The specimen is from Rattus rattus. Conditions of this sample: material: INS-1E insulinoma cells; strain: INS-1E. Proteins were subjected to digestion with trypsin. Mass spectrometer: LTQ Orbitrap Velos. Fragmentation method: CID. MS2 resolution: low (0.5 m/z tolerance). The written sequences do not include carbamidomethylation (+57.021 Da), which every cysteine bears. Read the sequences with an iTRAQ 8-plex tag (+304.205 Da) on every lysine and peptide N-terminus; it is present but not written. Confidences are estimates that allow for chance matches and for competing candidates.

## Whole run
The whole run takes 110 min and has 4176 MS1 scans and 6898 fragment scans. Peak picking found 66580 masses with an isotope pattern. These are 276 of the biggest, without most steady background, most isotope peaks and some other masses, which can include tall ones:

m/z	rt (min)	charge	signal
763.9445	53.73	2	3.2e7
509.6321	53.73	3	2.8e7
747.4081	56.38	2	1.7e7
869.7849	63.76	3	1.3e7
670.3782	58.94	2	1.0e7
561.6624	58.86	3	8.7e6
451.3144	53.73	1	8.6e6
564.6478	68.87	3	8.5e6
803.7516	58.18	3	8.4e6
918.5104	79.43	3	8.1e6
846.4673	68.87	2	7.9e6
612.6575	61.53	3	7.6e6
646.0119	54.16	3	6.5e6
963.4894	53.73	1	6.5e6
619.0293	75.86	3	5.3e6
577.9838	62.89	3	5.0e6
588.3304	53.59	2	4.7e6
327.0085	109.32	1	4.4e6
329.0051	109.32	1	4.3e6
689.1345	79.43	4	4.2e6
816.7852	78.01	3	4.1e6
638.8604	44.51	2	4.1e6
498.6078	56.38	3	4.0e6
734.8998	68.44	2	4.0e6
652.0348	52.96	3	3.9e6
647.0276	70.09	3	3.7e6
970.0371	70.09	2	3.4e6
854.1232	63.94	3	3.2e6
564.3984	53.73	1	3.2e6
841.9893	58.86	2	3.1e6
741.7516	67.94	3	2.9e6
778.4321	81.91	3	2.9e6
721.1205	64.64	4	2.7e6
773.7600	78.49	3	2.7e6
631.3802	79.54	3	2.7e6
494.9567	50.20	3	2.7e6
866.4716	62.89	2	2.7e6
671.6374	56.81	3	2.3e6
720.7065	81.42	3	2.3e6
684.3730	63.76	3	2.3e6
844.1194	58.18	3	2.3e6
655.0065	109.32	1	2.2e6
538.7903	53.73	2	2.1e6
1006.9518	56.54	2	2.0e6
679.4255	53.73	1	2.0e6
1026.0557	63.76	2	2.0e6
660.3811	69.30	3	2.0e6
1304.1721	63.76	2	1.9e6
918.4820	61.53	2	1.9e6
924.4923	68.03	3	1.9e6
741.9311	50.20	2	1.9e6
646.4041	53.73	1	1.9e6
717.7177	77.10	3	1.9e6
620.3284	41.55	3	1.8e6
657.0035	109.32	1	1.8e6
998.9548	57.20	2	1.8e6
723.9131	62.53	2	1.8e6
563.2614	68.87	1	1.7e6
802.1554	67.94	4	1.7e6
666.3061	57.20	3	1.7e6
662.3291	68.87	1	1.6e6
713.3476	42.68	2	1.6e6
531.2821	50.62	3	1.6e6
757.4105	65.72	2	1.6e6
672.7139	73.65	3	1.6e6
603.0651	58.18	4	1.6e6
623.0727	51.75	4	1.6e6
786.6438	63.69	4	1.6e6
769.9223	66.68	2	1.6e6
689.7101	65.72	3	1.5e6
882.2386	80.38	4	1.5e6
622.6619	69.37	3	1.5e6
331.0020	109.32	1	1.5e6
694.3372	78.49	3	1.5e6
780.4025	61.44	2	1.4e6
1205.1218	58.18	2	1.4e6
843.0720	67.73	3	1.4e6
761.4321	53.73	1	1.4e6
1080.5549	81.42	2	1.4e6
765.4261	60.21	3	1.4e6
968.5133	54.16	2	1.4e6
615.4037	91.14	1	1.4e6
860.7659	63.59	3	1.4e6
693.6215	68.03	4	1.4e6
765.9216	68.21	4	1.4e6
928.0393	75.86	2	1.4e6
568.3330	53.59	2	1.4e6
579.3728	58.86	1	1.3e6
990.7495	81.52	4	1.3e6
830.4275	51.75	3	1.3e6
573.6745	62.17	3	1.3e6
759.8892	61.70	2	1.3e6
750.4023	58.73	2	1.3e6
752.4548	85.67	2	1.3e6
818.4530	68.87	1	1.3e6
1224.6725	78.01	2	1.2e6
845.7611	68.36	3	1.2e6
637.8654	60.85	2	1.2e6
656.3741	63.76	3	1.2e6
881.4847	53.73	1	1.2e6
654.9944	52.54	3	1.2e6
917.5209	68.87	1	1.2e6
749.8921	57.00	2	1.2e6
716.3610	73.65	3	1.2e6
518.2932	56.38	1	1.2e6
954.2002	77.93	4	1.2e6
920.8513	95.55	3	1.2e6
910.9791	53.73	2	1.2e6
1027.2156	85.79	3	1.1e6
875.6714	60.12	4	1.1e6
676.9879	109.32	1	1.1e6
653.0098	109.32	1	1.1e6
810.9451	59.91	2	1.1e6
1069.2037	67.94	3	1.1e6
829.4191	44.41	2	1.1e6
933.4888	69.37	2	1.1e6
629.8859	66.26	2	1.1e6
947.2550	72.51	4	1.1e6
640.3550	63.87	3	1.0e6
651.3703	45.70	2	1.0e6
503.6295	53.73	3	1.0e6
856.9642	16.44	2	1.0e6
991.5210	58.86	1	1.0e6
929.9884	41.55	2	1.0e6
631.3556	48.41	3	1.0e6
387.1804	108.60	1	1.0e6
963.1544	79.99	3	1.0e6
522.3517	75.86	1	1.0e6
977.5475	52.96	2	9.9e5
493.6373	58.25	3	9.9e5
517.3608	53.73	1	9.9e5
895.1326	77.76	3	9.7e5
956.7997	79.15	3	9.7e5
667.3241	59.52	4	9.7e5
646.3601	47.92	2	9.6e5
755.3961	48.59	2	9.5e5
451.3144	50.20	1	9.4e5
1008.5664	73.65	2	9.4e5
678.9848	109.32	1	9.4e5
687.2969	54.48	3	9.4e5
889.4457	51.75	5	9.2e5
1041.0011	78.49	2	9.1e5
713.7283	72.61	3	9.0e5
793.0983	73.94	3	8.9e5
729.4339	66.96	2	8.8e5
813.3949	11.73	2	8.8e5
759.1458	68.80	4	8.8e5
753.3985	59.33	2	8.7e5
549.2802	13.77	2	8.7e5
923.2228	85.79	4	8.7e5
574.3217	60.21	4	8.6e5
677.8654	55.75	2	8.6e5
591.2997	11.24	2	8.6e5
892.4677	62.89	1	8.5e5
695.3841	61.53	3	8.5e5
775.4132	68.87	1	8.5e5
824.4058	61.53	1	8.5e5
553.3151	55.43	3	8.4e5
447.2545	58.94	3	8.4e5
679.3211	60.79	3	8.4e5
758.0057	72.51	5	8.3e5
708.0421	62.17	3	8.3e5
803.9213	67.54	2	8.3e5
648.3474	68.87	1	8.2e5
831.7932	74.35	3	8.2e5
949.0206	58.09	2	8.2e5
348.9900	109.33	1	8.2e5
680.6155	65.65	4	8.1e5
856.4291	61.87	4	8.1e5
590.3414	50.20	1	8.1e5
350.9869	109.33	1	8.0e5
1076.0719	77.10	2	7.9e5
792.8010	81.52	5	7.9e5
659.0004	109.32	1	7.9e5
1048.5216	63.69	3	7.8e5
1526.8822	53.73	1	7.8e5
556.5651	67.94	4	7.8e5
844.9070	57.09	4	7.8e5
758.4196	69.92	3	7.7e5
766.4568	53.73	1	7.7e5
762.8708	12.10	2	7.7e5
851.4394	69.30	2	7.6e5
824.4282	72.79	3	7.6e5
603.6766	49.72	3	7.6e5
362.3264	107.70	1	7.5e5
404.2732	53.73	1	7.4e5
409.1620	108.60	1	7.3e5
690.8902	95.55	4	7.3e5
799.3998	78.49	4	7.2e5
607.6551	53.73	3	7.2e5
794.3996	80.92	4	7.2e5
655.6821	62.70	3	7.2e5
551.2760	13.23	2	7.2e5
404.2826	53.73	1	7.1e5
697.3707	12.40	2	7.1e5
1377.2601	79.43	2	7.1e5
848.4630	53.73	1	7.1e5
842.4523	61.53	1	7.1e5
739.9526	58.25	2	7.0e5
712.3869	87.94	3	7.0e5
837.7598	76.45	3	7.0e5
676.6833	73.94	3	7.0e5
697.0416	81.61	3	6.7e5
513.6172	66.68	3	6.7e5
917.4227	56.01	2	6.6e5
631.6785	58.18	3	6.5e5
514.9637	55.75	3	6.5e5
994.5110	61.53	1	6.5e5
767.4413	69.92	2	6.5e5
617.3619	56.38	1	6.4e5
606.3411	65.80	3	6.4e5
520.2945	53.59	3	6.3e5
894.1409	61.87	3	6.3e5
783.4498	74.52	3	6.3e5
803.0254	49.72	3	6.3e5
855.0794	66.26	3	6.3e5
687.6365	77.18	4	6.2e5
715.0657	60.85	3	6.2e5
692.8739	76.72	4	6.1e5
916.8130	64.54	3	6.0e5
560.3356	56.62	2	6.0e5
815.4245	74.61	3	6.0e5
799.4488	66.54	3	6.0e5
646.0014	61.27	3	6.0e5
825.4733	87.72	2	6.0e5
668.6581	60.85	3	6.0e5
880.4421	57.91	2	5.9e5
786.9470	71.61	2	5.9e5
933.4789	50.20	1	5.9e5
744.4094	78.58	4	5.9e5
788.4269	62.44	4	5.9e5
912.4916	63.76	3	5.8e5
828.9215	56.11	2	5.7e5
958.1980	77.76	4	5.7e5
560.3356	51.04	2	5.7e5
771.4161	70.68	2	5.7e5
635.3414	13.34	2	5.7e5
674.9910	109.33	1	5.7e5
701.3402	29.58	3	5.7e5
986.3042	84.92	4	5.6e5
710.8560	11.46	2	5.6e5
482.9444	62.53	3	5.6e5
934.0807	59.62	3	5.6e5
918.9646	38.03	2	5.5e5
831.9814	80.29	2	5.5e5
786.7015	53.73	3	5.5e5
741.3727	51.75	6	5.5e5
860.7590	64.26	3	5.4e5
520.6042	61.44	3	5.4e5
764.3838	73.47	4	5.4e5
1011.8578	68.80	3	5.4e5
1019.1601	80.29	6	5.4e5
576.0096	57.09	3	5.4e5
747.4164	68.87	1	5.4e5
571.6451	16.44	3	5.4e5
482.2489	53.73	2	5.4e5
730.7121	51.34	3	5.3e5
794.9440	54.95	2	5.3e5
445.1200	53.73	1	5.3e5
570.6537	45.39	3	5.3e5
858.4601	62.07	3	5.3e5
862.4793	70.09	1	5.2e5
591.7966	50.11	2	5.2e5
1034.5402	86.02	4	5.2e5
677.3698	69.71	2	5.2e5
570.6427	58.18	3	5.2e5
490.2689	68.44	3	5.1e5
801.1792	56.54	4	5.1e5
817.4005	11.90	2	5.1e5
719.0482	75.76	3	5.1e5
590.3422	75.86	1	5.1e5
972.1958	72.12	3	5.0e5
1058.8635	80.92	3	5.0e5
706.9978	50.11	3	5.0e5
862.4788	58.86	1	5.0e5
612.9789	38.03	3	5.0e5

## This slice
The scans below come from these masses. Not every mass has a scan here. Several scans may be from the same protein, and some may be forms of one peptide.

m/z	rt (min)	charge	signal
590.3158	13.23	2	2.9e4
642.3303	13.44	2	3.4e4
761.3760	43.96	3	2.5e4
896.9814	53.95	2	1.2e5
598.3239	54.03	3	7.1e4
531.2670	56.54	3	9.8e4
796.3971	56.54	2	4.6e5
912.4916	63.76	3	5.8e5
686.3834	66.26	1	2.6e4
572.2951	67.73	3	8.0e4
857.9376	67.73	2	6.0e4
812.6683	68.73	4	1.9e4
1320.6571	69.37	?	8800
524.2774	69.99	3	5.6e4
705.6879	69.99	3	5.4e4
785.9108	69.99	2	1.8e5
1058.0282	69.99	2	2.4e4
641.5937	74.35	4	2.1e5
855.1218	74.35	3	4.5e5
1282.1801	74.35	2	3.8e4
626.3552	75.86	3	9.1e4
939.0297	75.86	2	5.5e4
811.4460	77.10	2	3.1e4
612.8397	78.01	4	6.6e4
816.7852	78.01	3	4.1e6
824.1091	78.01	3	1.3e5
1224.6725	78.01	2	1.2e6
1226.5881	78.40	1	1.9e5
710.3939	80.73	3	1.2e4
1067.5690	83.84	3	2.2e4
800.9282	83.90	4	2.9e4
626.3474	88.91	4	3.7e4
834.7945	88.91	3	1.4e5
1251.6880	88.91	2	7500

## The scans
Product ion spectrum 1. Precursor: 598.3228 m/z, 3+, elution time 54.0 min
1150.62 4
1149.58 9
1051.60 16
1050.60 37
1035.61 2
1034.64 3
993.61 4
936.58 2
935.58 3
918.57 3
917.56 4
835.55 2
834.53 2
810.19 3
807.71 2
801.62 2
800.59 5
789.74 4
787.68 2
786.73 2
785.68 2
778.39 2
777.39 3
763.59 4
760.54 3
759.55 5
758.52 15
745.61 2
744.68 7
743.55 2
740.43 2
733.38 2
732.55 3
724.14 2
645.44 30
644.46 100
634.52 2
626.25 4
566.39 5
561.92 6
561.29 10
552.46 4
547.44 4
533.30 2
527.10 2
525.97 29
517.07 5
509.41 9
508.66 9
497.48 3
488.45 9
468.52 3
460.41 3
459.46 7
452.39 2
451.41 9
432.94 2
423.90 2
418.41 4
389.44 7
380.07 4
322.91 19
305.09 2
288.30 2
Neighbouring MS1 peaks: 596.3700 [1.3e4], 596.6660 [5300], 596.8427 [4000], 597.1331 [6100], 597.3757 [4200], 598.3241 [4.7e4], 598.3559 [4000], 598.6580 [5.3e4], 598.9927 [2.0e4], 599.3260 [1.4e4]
ID: LDTETEGVPSTAIR
Match confidence: very high, 99%
Peak assignments:
y5 547.44
y6 644.46
y6++ 322.91
y7 743.55
y8 800.59
b1 418.41
b2 533.30
b4 763.59
b6 993.61
b7 1050.60
b7++ 525.97
b8 1149.58
b13++ 810.19
y6 isotope 645.44
y8 isotope 801.62
b7 isotope 1051.60
b8 isotope 1150.62

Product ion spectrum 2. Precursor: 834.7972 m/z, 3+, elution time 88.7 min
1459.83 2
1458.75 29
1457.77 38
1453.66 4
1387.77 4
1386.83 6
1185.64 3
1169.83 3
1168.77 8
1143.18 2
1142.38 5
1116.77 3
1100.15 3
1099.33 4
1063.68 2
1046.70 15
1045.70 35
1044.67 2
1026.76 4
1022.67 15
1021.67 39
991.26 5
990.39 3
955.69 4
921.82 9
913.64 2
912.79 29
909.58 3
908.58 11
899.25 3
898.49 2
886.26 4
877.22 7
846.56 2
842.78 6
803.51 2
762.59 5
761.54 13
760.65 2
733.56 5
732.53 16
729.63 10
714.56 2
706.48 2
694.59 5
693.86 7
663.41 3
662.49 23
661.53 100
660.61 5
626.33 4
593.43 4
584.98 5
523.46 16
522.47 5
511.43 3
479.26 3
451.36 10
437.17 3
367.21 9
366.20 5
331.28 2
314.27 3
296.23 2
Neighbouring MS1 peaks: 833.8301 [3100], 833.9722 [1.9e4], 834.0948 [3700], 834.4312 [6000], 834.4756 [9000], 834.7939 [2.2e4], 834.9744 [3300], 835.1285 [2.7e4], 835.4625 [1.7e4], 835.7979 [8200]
ID: EDLVFIFW(+31.99)APESAPLK
Match confidence: high, 90%
Peak assignments:
y1 451.36
y3 661.53
y4 732.53
y4++ 367.21
y7 1045.70
y7++ 523.46
y8 1116.77
b4 761.54
b5 908.58
b6 1021.67
b7 1168.77
b8 1386.83
b8++ 693.86
b9 1457.77
b9++ 729.63
b12++ 886.26
b13++ 921.82
y4-H2O 714.56
b13-H2O++ or y13-NH3++ 912.79
b4 isotope 762.59
b5 isotope 909.58
b6 isotope 1022.67
y7 isotope 1046.70
b7 isotope 1169.83
b8 isotope 1387.77
b9 isotope 1458.75

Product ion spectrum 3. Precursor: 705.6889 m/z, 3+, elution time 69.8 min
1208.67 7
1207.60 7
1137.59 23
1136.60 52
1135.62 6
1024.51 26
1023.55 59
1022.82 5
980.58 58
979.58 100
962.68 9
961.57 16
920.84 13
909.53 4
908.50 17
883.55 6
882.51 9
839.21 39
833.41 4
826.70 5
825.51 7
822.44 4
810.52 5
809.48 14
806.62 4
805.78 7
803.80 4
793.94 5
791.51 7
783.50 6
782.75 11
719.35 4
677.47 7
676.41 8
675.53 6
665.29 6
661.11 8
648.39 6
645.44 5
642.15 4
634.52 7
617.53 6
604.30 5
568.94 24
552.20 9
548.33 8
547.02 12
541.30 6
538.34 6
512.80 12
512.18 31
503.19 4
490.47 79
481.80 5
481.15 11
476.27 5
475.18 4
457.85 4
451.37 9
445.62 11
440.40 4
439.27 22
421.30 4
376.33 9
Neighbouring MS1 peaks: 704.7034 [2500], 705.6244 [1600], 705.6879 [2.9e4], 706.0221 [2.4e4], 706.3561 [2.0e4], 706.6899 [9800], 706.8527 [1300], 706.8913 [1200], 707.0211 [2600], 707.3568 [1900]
ID: AGDCTVDIPGCLLYTR
Match confidence: very high, 99%
Peak assignments:
y3 439.27
y6 825.51
y7 882.51
y8 979.58
y8++ 490.47
y9++ 547.02
y10 1207.60
y10++ 604.30
b1 376.33
b3 548.33
b5 809.48
b6 908.50
b7 1023.55
b8 1136.60
b8++ 568.94
b9++ 617.53
b12++ 782.75
b13++ 839.21
b14++ 920.84
y3-H2O 421.30
y5-NH3 648.39
y8-H2O 961.57
b5-H2O 791.51
y3 isotope 440.40
b5 isotope 810.52
y7 isotope 883.55
b6 isotope 909.53
y8-H2O isotope 962.68
y8 isotope 980.58
b7 isotope 1024.51
b8 isotope 1137.59
y10 isotope 1208.67

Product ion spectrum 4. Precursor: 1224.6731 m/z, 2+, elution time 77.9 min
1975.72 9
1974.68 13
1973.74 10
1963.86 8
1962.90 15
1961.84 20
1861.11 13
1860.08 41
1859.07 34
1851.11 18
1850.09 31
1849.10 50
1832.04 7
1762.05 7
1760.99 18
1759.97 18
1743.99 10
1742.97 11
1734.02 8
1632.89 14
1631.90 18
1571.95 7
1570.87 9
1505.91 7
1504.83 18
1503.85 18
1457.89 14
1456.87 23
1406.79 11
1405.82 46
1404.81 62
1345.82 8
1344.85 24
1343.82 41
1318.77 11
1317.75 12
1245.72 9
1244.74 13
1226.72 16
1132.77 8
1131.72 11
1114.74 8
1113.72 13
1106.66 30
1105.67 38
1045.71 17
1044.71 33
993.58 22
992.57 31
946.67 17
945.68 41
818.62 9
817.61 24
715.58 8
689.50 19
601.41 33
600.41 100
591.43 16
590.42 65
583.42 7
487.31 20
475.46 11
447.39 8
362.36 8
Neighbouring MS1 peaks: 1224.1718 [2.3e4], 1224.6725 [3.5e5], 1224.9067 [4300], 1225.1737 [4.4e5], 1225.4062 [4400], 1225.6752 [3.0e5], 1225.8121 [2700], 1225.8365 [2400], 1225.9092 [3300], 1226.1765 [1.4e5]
ID: GIDVQQVSLVINYDLPTNR
Match confidence: very high, 99%
Peak assignments:
y4 487.31
y5 600.41
y6 715.58
y8 992.57
y9 1105.67
y11 1317.75
y12 1404.81
y13 1503.85
y14 1631.90
y15 1759.97
y16 1859.07
b1 362.36
b2 475.46
b3 590.42
b4 689.50
b5 817.61
b6 945.68
b7 1044.71
b8 1131.72
b9 1244.74
b10 1343.82
b11 1456.87
b12 1570.87
b13 1734.02
b14 1849.10
y5-NH3 583.42
y15-NH3 1742.97
b8-H2O 1113.72
b9-H2O 1226.72
b14-NH3 1832.04
a2 447.39
b3 isotope 591.43
y5 isotope 601.41
b5 isotope 818.62
b6 isotope 946.67
y8 isotope 993.58
b7 isotope 1045.71
y9 isotope 1106.66
b8 isotope 1132.77
b9 isotope 1245.72
y11 isotope 1318.77
b10 isotope 1344.85
y12 isotope 1405.82
b11 isotope 1457.89
y13 isotope 1504.83
b12 isotope 1571.95
y14 isotope 1632.89
y15-NH3 isotope 1743.99
y15 isotope 1760.99
b14 isotope 1850.09
y16 isotope 1860.08

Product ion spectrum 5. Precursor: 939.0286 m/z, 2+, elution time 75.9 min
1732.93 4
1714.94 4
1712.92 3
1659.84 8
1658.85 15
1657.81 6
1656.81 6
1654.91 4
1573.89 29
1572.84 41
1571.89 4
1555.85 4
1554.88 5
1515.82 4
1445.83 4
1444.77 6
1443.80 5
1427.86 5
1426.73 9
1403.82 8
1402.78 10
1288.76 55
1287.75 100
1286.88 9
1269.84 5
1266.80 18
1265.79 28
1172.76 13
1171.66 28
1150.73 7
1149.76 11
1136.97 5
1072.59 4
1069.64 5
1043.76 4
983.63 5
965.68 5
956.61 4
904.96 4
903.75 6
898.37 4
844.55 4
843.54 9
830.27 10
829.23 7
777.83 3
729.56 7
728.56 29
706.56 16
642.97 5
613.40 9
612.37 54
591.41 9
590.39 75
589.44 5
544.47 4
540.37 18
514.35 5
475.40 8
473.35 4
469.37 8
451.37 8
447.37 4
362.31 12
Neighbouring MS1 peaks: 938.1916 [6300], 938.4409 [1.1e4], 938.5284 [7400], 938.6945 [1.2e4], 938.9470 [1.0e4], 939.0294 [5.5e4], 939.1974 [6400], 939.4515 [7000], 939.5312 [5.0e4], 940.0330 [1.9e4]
ID: GIDPFSLDALAK with a sodium ion in place of a proton (+21.982 Da) (unlocalised)
Match confidence: high, 90%
Peak assignments:
y1 451.37
y4 706.56
y5 843.54
y6 956.61
y7 1043.76
y9 1287.75
y10 1402.78
y11 1515.82
b1 362.31
b2 475.40
b3 590.39
b8 1171.66
b11 1426.73
y9-H2O 1269.84
a2 447.37
b3 isotope 591.41
y5 isotope 844.55
b8 isotope 1172.76
y9 isotope 1288.76
y10 isotope 1403.82
b11 isotope 1427.86

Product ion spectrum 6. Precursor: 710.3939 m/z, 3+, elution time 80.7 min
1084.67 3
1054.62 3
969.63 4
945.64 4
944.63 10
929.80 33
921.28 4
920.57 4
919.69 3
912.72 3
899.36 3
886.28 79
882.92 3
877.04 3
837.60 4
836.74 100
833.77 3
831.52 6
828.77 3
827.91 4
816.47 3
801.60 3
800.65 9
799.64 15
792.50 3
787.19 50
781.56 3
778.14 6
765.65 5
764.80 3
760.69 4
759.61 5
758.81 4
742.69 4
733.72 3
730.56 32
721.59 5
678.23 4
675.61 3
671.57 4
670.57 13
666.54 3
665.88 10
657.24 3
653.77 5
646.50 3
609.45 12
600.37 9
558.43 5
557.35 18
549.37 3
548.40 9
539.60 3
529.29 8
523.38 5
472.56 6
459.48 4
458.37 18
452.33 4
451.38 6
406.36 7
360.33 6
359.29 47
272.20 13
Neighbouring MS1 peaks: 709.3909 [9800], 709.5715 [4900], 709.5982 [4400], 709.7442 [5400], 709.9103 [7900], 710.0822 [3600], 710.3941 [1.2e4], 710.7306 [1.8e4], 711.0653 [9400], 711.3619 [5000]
ID: TPQEAITDGLEIVVSPR
Match confidence: very high, 99%
Peak assignments:
y2 272.20
y3 359.29
y4 458.37
y5 557.35
y6 670.57
y7 799.64
y8 912.72
y9 969.63
y10 1084.67
b1 406.36
b5 831.52
b6 944.63
b9++ 609.45
b10++ 665.88
b11++ 730.56
b12++ 787.19
b13++ 836.74
b14++ 886.28
b15++ 929.80
y7-H2O 781.56
b9-H2O++ 600.37
y3 isotope 360.33
y4 isotope 459.48
y5 isotope 558.43
y6 isotope 671.57
y7 isotope 800.65
b6 isotope 945.64

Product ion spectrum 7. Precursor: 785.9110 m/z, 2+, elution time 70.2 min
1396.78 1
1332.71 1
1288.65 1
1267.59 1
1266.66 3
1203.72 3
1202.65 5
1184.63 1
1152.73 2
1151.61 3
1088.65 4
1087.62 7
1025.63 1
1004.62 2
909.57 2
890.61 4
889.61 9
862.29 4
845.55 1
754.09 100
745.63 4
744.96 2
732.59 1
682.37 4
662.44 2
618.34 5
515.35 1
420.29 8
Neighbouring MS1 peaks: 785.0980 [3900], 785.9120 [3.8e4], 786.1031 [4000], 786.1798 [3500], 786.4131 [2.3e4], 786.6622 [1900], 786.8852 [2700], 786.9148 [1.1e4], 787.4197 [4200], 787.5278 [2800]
ID: DM(+15.99)DNLFQLVR
Match confidence: high, 90%
Peak assignments:
y4 515.35
y7 889.61
y9 1151.61
b1 420.29
b3 682.37
b5 909.57
b7 1184.63
b9 1396.78
y7 isotope 890.61
y9 isotope 1152.73

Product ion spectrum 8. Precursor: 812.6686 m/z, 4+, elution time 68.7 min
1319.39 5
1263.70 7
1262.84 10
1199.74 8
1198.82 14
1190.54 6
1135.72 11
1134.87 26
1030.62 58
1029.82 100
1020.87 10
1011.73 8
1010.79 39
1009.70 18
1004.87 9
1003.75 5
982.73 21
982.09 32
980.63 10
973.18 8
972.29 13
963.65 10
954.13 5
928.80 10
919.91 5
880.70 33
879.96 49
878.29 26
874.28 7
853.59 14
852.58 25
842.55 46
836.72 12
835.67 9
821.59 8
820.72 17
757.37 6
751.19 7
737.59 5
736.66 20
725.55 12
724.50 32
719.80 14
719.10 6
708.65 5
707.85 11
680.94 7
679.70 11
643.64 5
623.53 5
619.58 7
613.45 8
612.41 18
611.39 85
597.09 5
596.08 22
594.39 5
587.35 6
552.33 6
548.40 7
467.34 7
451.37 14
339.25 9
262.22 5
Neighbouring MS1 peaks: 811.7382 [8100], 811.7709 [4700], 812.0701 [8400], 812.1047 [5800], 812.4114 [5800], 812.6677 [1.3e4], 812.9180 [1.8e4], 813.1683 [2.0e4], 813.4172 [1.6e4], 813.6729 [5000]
ID: DIIEHLNM(+15.99)AGGPADTSDPLQQICK
Match confidence: very high, 99%
Peak assignments:
y1 451.37
y2 611.39
y3 724.50
y4 852.58
y5 980.63
y7++ 596.08
b9++ 679.70
b10++ 707.85
b11++ 736.66
b13++ 820.72
b14++ 878.29
b15++ 928.80
b16++ 972.29
b17++ 1029.82
b19++ 1134.87
b20++ 1198.82
b21++ 1262.84
b22++ 1319.39
y2-NH3 594.39
b4-H2O 757.37
y2 isotope 612.41
y3 isotope 725.55
y4 isotope 853.59

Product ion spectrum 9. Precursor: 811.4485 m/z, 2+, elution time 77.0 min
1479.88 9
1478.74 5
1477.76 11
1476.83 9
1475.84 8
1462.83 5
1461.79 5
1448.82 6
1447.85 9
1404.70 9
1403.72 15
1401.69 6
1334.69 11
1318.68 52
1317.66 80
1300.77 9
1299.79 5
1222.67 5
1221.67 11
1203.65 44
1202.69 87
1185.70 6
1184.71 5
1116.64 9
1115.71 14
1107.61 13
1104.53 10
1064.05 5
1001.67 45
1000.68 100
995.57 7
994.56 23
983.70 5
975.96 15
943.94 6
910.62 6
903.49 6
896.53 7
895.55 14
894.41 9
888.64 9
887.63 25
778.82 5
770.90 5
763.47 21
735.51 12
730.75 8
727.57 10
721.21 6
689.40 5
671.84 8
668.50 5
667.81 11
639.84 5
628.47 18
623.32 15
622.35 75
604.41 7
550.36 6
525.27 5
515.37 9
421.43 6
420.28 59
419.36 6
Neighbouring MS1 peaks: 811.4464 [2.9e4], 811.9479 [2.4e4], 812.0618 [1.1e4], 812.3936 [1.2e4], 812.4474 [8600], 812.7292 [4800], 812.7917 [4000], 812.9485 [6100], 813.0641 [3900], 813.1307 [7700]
ID: DSDLCVLNLIR
Match confidence: very high, 99%
Peak assignments:
y4 515.37
y5 628.47
y6 727.57
y7 887.63
y8 1000.68
y9 1115.71
y10 1202.69
b1 420.28
b3 622.35
b4 735.51
b5 895.55
b6 994.56
b7 1107.61
b8 1221.67
b9 1334.69
b10 1447.85
y8-NH3 983.70
y10-H2O 1184.71
y10-NH3 1185.70
b3-H2O 604.41
b1 isotope 421.43
b3 isotope 623.32
y7 isotope 888.64
b5 isotope 896.53
b6 isotope 995.57
y8 isotope 1001.67
y9 isotope 1116.64
y10 isotope 1203.65
b8 isotope 1222.67
b10 isotope 1448.82

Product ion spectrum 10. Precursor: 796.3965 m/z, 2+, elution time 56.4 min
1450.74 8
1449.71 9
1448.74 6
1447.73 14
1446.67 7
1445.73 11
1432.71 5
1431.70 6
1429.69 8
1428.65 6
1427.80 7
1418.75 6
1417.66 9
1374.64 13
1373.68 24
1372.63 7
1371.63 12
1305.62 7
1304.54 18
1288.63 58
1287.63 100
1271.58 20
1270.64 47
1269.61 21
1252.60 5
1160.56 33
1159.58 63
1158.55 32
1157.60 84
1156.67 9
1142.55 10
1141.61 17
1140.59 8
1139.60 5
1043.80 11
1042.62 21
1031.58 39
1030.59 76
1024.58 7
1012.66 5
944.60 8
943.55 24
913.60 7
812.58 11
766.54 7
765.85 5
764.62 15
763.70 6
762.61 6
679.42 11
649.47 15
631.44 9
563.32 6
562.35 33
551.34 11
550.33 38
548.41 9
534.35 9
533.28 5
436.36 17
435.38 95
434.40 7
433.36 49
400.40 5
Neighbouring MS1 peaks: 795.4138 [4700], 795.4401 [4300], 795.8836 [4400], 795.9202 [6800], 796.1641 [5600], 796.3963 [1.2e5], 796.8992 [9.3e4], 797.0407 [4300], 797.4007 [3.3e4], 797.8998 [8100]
ID: QESYTEDFIR
Match confidence: very high, 99%
Peak assignments:
y3 435.38
y4 550.33
y5 679.42
y7 943.55
y8 1030.59
y9 1159.58
b1 433.36
b2 562.35
b3 649.47
b4 812.58
b5 913.60
b6 1042.62
b7 1157.60
b8 1304.54
b9 1417.66
y4-NH3 533.28
y8-H2O 1012.66
y9-H2O 1141.61
b3-H2O 631.44
b6-H2O 1024.58
b7-H2O 1139.60
b7-NH3 1140.59
b8-NH3 1287.63
a2 534.35
b1 isotope 434.40
y3 isotope 436.36
y4 isotope 551.34
b2 isotope 563.32
y7 isotope 944.60
y8 isotope 1031.58
b6 isotope 1043.80
b7 isotope 1158.55
y9 isotope 1160.56
b8-NH3 isotope 1288.63
b8 isotope 1305.62
b9 isotope 1418.75

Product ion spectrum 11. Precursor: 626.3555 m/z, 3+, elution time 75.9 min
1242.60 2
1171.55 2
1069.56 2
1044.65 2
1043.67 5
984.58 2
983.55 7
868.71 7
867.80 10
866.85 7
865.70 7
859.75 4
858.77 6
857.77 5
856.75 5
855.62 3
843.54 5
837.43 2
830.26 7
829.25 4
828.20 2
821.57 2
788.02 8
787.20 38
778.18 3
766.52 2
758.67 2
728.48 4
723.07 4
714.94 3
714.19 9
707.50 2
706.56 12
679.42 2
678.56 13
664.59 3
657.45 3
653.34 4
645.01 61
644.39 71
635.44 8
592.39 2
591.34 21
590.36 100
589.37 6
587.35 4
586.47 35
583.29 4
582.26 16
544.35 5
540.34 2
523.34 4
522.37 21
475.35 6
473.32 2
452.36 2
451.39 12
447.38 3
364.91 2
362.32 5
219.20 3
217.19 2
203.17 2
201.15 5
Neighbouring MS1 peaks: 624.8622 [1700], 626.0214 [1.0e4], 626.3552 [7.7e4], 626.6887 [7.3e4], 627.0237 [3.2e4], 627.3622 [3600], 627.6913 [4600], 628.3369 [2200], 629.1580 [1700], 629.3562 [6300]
The same neutral mass as scan 5, in a different charge state and at about the same time. Shared peaks include scan 5's b1, b2, b3, b8, y1, y4, y5 and y7.
ID: GIDPFSLDALAK with a sodium ion in place of a proton (+21.982 Da); the site is not settled
Match confidence: high, 90%
Peak assignments:
y1 451.39
y2 522.37
y3 635.44
y4 706.56
y5 843.54
y7 1043.67
y9++ 644.39
b1 362.32
b2 475.35
b3 590.36
b8 1171.55
b8++ 586.47
b9 1242.60
b10++ 678.56
b11++ 714.19
a2 447.38
y2 isotope 523.34
b3 isotope 591.34
y4 isotope 707.50
y7 isotope 1044.65

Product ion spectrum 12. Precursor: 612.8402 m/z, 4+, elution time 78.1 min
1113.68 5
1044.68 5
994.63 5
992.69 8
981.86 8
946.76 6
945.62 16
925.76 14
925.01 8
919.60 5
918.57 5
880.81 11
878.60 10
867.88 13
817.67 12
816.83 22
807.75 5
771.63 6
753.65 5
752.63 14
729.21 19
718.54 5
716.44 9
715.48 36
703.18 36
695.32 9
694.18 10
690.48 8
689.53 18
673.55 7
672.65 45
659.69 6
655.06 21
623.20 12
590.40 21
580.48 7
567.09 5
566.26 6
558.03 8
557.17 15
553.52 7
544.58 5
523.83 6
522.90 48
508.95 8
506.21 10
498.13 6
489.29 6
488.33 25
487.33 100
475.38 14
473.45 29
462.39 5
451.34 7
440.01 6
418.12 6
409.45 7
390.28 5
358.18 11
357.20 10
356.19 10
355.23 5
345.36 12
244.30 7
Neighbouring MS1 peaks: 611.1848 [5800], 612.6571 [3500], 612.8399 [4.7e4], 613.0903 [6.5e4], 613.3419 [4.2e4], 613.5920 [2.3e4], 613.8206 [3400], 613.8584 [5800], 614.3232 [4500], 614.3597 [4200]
Same neutral mass as scan 4, in a different charge state and at about the same time. The peaks in common include that scan's b2, b3, b4, b6, b7, y4, y6 and y8.
ID: GIDVQQVSLVINYDLPTNR
Match confidence: very high, 99%
Peak assignments:
y3 390.28
y4 487.33
y4++ 244.30
y6 715.48
y6++ 358.18
y7 878.60
y8 992.69
y9++ 553.52
y12++ 703.18
y13++ 752.63
y14++ 816.83
y15++ 880.81
b2 475.38
b3 590.40
b4 689.53
b4++ 345.36
b6 945.62
b6++ 473.45
b7 1044.68
b7++ 522.90
b9++ 623.20
b10++ 672.65
b11++ 729.21
b13++ 867.88
b14++ 925.01
b15++ 981.86
y12-H2O++ 694.18
b8-H2O 1113.68
y4 isotope 488.33
b4 isotope 690.48
y6 isotope 716.44
b6 isotope 946.76

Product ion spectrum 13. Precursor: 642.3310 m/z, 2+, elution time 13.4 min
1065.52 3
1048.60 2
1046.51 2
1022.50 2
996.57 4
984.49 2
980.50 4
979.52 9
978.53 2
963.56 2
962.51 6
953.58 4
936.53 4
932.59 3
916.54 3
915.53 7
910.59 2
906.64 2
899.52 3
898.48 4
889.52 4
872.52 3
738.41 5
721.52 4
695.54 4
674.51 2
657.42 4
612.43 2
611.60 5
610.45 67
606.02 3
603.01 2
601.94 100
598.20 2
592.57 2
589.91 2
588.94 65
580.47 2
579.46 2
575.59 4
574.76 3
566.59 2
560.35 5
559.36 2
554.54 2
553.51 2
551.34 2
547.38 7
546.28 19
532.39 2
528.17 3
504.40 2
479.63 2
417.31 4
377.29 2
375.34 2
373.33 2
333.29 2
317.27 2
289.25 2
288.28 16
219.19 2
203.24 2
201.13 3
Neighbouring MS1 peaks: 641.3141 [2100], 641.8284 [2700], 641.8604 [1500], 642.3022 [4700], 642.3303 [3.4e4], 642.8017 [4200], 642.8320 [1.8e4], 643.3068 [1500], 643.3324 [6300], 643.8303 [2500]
ID: SM(+15.99)AQEEIR
Match confidence: very high, 98%
Peak assignments:
y2 288.28
y3 417.31
y4 546.28
y5 674.51
y6++ 373.33
b3 610.45
b4 738.41
b6 996.57
y5-NH3 657.42
b6-H2O 978.53
b6-NH3 979.52
y4 isotope 547.38
b3 isotope 611.60
b6-NH3 isotope 980.50

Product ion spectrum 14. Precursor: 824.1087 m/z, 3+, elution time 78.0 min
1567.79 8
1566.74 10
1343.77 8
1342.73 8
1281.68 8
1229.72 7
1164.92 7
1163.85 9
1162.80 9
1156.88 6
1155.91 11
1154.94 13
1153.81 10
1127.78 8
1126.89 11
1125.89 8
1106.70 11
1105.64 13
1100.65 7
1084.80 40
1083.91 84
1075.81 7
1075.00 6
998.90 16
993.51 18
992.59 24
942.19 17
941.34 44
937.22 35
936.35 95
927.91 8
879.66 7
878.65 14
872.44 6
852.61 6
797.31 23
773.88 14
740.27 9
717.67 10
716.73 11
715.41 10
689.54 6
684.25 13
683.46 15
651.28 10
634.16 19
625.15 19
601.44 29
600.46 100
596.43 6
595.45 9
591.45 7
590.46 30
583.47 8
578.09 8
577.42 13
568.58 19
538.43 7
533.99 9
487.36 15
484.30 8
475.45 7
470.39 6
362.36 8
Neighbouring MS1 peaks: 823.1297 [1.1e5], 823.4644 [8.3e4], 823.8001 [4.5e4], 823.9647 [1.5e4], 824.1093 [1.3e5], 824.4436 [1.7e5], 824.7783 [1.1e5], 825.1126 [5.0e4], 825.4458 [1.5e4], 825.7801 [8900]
ID: no confident match

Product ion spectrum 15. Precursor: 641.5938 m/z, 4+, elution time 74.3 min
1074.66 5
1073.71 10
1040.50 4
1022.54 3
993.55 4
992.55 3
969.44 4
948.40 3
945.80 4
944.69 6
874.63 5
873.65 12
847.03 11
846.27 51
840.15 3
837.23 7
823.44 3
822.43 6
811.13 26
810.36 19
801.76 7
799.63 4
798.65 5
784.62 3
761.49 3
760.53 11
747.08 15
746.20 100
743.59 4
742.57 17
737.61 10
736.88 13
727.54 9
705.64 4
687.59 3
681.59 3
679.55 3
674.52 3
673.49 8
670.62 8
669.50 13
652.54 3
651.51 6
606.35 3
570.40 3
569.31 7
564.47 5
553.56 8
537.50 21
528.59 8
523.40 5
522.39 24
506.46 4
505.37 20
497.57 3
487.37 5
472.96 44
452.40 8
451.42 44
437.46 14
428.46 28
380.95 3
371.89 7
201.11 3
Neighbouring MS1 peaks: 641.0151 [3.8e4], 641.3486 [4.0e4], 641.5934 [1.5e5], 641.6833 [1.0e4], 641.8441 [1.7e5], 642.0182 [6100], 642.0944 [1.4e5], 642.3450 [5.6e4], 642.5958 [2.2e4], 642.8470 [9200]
ID: SLPASLAEPDFVM(+15.99)TDFAK
Match confidence: very high, 99%
Peak assignments:
y1 451.42
y2 522.39
y3 669.50
y4 784.62
y10++ 746.20
y11++ 810.36
y12++ 846.27
b2 505.37
b4 673.49
b5 760.53
b6 873.65
b6++ 437.46
b7 944.69
b7++ 472.96
b8 1073.71
b8++ 537.50
b13++ 840.15
y3-H2O 651.51
y10-H2O++ 736.88
b2-H2O 487.37
b5-H2O 742.57
y1 isotope 452.40
b2 isotope 506.46
y2 isotope 523.40
b4 isotope 674.52
b5-H2O isotope 743.59
b5 isotope 761.49
b6 isotope 874.63
b7 isotope 945.80
b8 isotope 1074.66

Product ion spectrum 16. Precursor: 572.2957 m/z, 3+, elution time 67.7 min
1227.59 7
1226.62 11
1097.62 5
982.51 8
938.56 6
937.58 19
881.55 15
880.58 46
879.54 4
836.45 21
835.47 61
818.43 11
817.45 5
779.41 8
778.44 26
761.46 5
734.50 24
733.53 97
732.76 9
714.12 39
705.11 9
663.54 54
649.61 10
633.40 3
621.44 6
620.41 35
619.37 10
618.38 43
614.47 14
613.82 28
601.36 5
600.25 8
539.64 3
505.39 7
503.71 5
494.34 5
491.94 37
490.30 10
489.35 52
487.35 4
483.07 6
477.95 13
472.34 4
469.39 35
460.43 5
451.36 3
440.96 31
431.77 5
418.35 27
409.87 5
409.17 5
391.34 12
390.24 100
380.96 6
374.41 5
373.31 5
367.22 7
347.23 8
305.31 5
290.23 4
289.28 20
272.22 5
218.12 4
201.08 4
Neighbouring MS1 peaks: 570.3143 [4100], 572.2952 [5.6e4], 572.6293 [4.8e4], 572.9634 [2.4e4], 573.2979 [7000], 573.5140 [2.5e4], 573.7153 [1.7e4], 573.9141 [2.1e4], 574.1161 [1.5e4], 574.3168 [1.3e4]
ID: SLDLFGCEVTNR
Match confidence: very high, 99%
Peak assignments:
y2 289.28
y3 390.24
y4 489.35
y5 618.38
y6 778.44
y7 835.47
y7++ 418.35
y8 982.51
y8++ 491.94
b2 505.39
b3 620.41
b4 733.53
b5 880.58
b5++ 440.96
b6 937.58
b6++ 469.39
b7 1097.62
b8 1226.62
b8++ 613.82
b9++ 663.54
b10++ 714.12
y2-NH3 272.22
y3-NH3 373.31
y4-NH3 472.34
y7-H2O 817.45
y7-NH3 818.43
b2-H2O 487.35
b6-H2O++ 460.43
b10-H2O++ 705.11
y3 isotope 391.34
y4 isotope 490.30
y5 isotope 619.37
b3 isotope 621.44
b4 isotope 734.50
y6 isotope 779.41
y7 isotope 836.45
b5 isotope 881.55
b6 isotope 938.56
b8 isotope 1227.59

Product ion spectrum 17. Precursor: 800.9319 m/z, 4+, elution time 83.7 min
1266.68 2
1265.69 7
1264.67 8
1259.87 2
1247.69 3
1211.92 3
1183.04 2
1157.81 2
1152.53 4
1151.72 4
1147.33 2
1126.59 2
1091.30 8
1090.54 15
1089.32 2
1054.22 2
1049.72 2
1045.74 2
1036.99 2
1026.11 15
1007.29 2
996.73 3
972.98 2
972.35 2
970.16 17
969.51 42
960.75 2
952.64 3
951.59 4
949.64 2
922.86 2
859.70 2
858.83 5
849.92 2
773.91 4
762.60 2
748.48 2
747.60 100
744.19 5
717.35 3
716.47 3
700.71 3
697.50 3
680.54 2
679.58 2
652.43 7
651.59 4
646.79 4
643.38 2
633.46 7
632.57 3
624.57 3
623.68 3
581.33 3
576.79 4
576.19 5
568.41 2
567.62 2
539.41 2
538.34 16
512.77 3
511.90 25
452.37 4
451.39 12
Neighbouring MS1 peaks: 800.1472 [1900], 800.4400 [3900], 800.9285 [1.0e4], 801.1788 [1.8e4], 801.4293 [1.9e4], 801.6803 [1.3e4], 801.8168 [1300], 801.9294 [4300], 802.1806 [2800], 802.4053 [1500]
ID: M(+15.99)EAQGNAELPQLLGAVYVSEELSK
Match confidence: very high, 99%
Peak assignments:
y1 451.39
y2 538.34
y3 651.59
y6 996.73
y15++ 969.51
y17++ 1090.54
b2 581.33
b3 652.43
b6 951.59
b7++ 511.90
b8 1151.72
b9 1264.67
b9-NH3 1247.69
y2 isotope 539.41
b9 isotope 1265.69

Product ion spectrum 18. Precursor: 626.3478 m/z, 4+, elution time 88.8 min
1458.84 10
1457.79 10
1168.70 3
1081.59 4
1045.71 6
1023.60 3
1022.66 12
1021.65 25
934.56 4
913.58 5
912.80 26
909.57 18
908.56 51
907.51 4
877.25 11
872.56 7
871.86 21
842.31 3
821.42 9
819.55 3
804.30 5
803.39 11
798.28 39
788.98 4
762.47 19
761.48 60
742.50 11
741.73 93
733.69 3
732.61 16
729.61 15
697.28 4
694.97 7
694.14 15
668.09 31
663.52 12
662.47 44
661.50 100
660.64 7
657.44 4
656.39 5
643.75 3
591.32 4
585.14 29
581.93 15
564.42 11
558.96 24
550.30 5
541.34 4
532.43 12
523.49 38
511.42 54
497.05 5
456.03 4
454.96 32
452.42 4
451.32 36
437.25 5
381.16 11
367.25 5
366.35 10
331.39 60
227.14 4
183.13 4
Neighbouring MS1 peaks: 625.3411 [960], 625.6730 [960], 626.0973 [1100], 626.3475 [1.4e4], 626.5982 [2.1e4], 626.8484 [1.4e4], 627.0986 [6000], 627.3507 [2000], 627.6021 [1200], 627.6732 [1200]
The same neutral mass as scan 2, in a different charge state and at about the same time. The peaks in common include that scan's b8++, b9, b9++, y1, y3, y4, y7 and y7++.
ID: EDLVFIFW(+31.99)APESAPLK
Match confidence: high, 90%
Peak assignments:
y1 451.32
y2 564.42
y3 661.50
y3++ 331.39
y4 732.61
y5 819.55
y7 1045.71
y7++ 523.49
y8++ 558.96
y9++ 668.09
y10++ 741.73
y11++ 798.28
y12++ 871.86
b4 761.48
b5 908.56
b5++ 454.96
b6 1021.65
b6++ 511.42
b7 1168.70
b7++ 585.14
b8++ 694.14
b9 1457.79
b9++ 729.61
y11-H2O++ 788.98
b12-H2O++ 877.25
b13-H2O++ or y13-NH3++ 912.80
y1 isotope 452.42
y4 isotope 733.69
b4 isotope 762.47
b5 isotope 909.57
b6 isotope 1022.66
b9 isotope 1458.84

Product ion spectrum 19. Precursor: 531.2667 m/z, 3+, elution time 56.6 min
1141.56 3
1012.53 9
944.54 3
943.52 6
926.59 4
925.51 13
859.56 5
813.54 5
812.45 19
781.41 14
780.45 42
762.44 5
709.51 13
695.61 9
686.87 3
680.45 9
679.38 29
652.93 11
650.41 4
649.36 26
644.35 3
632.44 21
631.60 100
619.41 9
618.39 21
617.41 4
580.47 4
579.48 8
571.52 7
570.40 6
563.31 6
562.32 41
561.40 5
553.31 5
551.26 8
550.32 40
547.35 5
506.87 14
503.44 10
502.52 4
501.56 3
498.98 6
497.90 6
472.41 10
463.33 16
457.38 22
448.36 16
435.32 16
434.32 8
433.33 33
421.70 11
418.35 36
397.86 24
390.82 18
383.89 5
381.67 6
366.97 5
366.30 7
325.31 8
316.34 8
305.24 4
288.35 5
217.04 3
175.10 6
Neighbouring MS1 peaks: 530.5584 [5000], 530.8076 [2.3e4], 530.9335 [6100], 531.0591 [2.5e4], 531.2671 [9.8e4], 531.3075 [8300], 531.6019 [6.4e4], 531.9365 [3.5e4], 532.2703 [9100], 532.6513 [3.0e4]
Same neutral mass as scan 10, in a different charge state and at about the same time. Shared peaks include that scan's b1, b2, b3, b4, y3, y4, y5 and y7.
ID: QESYTEDFIR
Match confidence: very high, 99%
Peak assignments:
y1 175.10
y2 288.35
y3 435.32
y4 550.32
y5 679.38
y6 780.45
y6++ 390.82
y7 943.52
y7++ 472.41
b1 433.33
b2 562.32
b3 649.36
b4 812.45
b5++ 457.38
b7++ 579.48
b8++ 652.93
b9++ 709.51
y3-NH3 418.35
y6-H2O 762.44
y7-H2O 925.51
y7-H2O++ 463.33
y8-H2O 1012.53
y8-H2O++ 506.87
y9-H2O 1141.56
b5-H2O++ 448.36
b7-H2O++ 570.40
b1 isotope 434.32
y4 isotope 551.26
b2 isotope 563.31
b3 isotope 650.41
y5 isotope 680.45
y6 isotope 781.41
b4 isotope 813.54
y7-H2O isotope 926.59
y7 isotope 944.54

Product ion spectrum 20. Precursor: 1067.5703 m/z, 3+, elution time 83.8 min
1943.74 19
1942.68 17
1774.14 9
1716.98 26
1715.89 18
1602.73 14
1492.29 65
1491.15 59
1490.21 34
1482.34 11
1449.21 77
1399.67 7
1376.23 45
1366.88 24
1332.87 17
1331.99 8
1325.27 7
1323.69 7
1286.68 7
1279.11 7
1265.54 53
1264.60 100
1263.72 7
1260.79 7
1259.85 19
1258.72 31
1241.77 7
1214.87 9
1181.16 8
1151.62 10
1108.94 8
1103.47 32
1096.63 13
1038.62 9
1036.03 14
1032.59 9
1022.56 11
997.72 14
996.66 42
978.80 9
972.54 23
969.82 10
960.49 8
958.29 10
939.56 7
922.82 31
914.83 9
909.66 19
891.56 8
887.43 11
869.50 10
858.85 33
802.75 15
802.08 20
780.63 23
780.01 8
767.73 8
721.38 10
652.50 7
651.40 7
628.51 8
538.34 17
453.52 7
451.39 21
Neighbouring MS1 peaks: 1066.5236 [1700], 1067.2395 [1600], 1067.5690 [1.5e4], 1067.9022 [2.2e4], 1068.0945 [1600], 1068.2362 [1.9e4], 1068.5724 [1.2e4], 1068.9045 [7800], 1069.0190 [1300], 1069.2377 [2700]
Same neutral mass as scan 17, at another charge and at about the same time. Shared peaks include scan 17's b8, b9, y1, y2, y3 and y6.
ID: M(+15.99)EAQGNAELPQLLGAVYVSEELSK
Match confidence: very high, 99%
Peak assignments:
y1 451.39
y2 538.34
y3 651.40
y4 780.63
y5 909.66
y6 996.66
y8 1258.72
b7 1022.56
b8 1151.62
b9 1264.60
b12 1602.73
b12++ 802.08
b13 1715.89
b13++ 858.85
b14++ 887.43
b15++ 922.82
b18++ 1103.47
y5-H2O 891.56
y8-NH3 1241.77
y6 isotope 997.72
y8 isotope 1259.85
b9 isotope 1265.54

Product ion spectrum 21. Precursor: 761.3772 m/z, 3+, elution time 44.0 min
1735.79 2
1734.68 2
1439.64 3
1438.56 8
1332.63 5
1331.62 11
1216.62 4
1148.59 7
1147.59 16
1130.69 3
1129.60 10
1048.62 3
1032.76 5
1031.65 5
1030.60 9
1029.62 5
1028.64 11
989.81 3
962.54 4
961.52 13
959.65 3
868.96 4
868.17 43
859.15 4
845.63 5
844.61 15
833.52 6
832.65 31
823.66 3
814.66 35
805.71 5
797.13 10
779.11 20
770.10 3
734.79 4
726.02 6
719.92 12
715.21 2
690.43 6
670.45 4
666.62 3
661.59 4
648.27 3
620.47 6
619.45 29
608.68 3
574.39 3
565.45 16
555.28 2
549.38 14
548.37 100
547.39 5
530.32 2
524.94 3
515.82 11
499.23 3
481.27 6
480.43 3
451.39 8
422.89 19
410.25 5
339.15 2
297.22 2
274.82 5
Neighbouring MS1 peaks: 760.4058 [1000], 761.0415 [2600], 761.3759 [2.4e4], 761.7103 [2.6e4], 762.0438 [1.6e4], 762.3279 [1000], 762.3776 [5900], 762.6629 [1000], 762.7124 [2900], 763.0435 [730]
ID: unidentified

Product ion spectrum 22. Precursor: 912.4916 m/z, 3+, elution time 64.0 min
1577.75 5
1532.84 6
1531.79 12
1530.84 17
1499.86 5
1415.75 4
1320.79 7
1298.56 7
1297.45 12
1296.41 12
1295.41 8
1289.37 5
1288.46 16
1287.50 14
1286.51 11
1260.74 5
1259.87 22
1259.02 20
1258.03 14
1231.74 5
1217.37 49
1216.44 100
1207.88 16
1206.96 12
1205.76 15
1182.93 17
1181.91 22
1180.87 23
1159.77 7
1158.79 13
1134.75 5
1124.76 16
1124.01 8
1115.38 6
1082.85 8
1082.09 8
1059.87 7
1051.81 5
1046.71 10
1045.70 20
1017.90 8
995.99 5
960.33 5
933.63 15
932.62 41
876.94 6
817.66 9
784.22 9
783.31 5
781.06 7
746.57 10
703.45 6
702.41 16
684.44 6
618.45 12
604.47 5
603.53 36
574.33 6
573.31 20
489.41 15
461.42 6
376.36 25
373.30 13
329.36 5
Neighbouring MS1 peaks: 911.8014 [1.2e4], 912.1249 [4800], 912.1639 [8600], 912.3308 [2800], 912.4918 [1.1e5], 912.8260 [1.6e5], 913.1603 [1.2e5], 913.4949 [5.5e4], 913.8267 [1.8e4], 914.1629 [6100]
ID: AIEQADLLQEDAKEAETPR
Match confidence: very high, 99%
Peak assignments:
y3 373.30
y5 573.31
y6 702.41
y7 1134.75
y8 1205.76
y8++ 603.53
y9 1320.79
y11 1577.75
y14++ 960.33
y16++ 1059.87
y17++ 1124.01
y18++ 1180.87
b1 376.36
b2 489.41
b3 618.45
b4 746.57
b5 817.66
b6 932.62
b7 1045.70
b8 1158.79
b10 1415.75
b11 1530.84
b13++ 1017.90
b14++ 1082.09
y6-H2O 684.44
a2 461.42
y5 isotope 574.33
y6 isotope 703.45
b6 isotope 933.63
b7 isotope 1046.71
b8 isotope 1159.77
b11 isotope 1531.79

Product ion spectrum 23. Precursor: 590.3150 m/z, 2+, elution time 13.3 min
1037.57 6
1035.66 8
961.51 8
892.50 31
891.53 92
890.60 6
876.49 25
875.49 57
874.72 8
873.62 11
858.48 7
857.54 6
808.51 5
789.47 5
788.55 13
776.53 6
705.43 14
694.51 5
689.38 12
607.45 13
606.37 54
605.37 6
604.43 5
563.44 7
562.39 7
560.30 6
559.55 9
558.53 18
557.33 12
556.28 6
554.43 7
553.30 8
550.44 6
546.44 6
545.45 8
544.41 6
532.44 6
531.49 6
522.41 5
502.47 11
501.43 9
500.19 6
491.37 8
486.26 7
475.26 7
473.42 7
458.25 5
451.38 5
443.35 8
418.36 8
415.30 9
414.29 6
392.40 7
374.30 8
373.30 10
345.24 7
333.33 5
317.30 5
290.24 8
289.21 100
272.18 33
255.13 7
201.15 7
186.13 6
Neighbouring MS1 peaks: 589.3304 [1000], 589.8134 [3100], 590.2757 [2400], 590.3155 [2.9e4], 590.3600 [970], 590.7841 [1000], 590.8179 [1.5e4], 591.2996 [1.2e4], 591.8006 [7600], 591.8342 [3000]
ID: SVDVADNR
Match confidence: very high, 99%
Peak assignments:
y2 289.21
y4 475.26
y6 689.38
y6++ 345.24
y7 788.55
b1 392.40
b2 491.37
b3 606.37
b4 705.43
b5 776.53
b6 891.53
y2-NH3 272.18
y4-NH3 458.25
y5-H2O 556.28
y5-NH3 557.33
b2-H2O 473.42
b6-H2O 873.62
b3 isotope 607.45
y7 isotope 789.47
b6-H2O isotope 874.72
b6 isotope 892.50

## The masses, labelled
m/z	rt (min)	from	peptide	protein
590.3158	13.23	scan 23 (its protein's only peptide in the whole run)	SVDVADNR	Asb3 (rests on one peptide)
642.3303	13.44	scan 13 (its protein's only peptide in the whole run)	SM(+15.99)AQEEIR	Abca2 (rests on one peptide)
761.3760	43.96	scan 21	unlabelled	-
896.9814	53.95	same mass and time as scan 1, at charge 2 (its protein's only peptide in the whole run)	LDTETEGVPSTAIR	Cdk2 (rests on one peptide)
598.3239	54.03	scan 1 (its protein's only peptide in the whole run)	LDTETEGVPSTAIR	Cdk2 (rests on one peptide)
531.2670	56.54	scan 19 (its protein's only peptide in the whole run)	QESYTEDFIR	Mrps9 (rests on one peptide)
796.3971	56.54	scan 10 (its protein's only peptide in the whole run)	QESYTEDFIR	Mrps9 (rests on one peptide)
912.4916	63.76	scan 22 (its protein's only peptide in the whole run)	AIEQADLLQEDAKEAETPR	Ap1s2 (rests on one peptide)
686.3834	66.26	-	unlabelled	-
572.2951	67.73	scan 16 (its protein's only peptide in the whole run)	SLDLFGCEVTNR	Anp32b (rests on one peptide)
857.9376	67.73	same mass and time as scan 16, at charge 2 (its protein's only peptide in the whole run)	SLDLFGCEVTNR	Anp32b (rests on one peptide)
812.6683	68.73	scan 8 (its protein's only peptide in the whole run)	DIIEHLNM(+15.99)AGGPADTSDPLQQICK	Nup62 (rests on one peptide)
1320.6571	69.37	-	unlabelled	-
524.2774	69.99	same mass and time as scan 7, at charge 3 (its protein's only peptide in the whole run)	DM(+15.99)DNLFQLVR	Naxd (rests on one peptide)
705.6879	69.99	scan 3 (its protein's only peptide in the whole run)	AGDCTVDIPGCLLYTR	Qtrt2 (rests on one peptide)
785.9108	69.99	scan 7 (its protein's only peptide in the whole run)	DM(+15.99)DNLFQLVR	Naxd (rests on one peptide)
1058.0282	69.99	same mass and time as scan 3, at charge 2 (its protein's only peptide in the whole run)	AGDCTVDIPGCLLYTR	Qtrt2 (rests on one peptide)
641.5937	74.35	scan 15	SLPASLAEPDFVM(+15.99)TDFAK	Uba1
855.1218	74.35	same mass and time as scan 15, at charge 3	SLPASLAEPDFVM(+15.99)TDFAK	Uba1
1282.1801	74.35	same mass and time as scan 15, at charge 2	SLPASLAEPDFVM(+15.99)TDFAK	Uba1
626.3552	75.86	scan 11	GIDPFSLDALAK plus a sodium ion in place of a proton (+21.982 Da), site not determined	Cct6a
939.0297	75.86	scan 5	GIDPFSLDALAK with a sodium ion in place of a proton (+21.982 Da) (unlocalised)	Cct6a
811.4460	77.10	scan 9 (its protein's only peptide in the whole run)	DSDLCVLNLIR	Fbh1 (rests on one peptide)
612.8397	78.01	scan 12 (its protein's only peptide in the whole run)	GIDVQQVSLVINYDLPTNR	Eif4a1 (rests on one peptide)
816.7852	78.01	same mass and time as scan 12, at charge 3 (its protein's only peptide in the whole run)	GIDVQQVSLVINYDLPTNR	Eif4a1 (rests on one peptide)
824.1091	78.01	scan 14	unlabelled	-
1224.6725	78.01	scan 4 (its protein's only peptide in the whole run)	GIDVQQVSLVINYDLPTNR	Eif4a1 (rests on one peptide)
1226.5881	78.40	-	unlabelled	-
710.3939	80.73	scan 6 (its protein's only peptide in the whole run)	TPQEAITDGLEIVVSPR	Rnf2 (rests on one peptide)
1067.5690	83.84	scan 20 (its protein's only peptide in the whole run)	M(+15.99)EAQGNAELPQLLGAVYVSEELSK	Akap12 (rests on one peptide)
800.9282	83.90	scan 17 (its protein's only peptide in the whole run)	M(+15.99)EAQGNAELPQLLGAVYVSEELSK	Akap12 (rests on one peptide)
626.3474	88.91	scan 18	EDLVFIFW(+31.99)APESAPLK	Cfl1
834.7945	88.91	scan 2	EDLVFIFW(+31.99)APESAPLK	Cfl1
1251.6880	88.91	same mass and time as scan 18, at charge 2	EDLVFIFW(+31.99)APESAPLK	Cfl1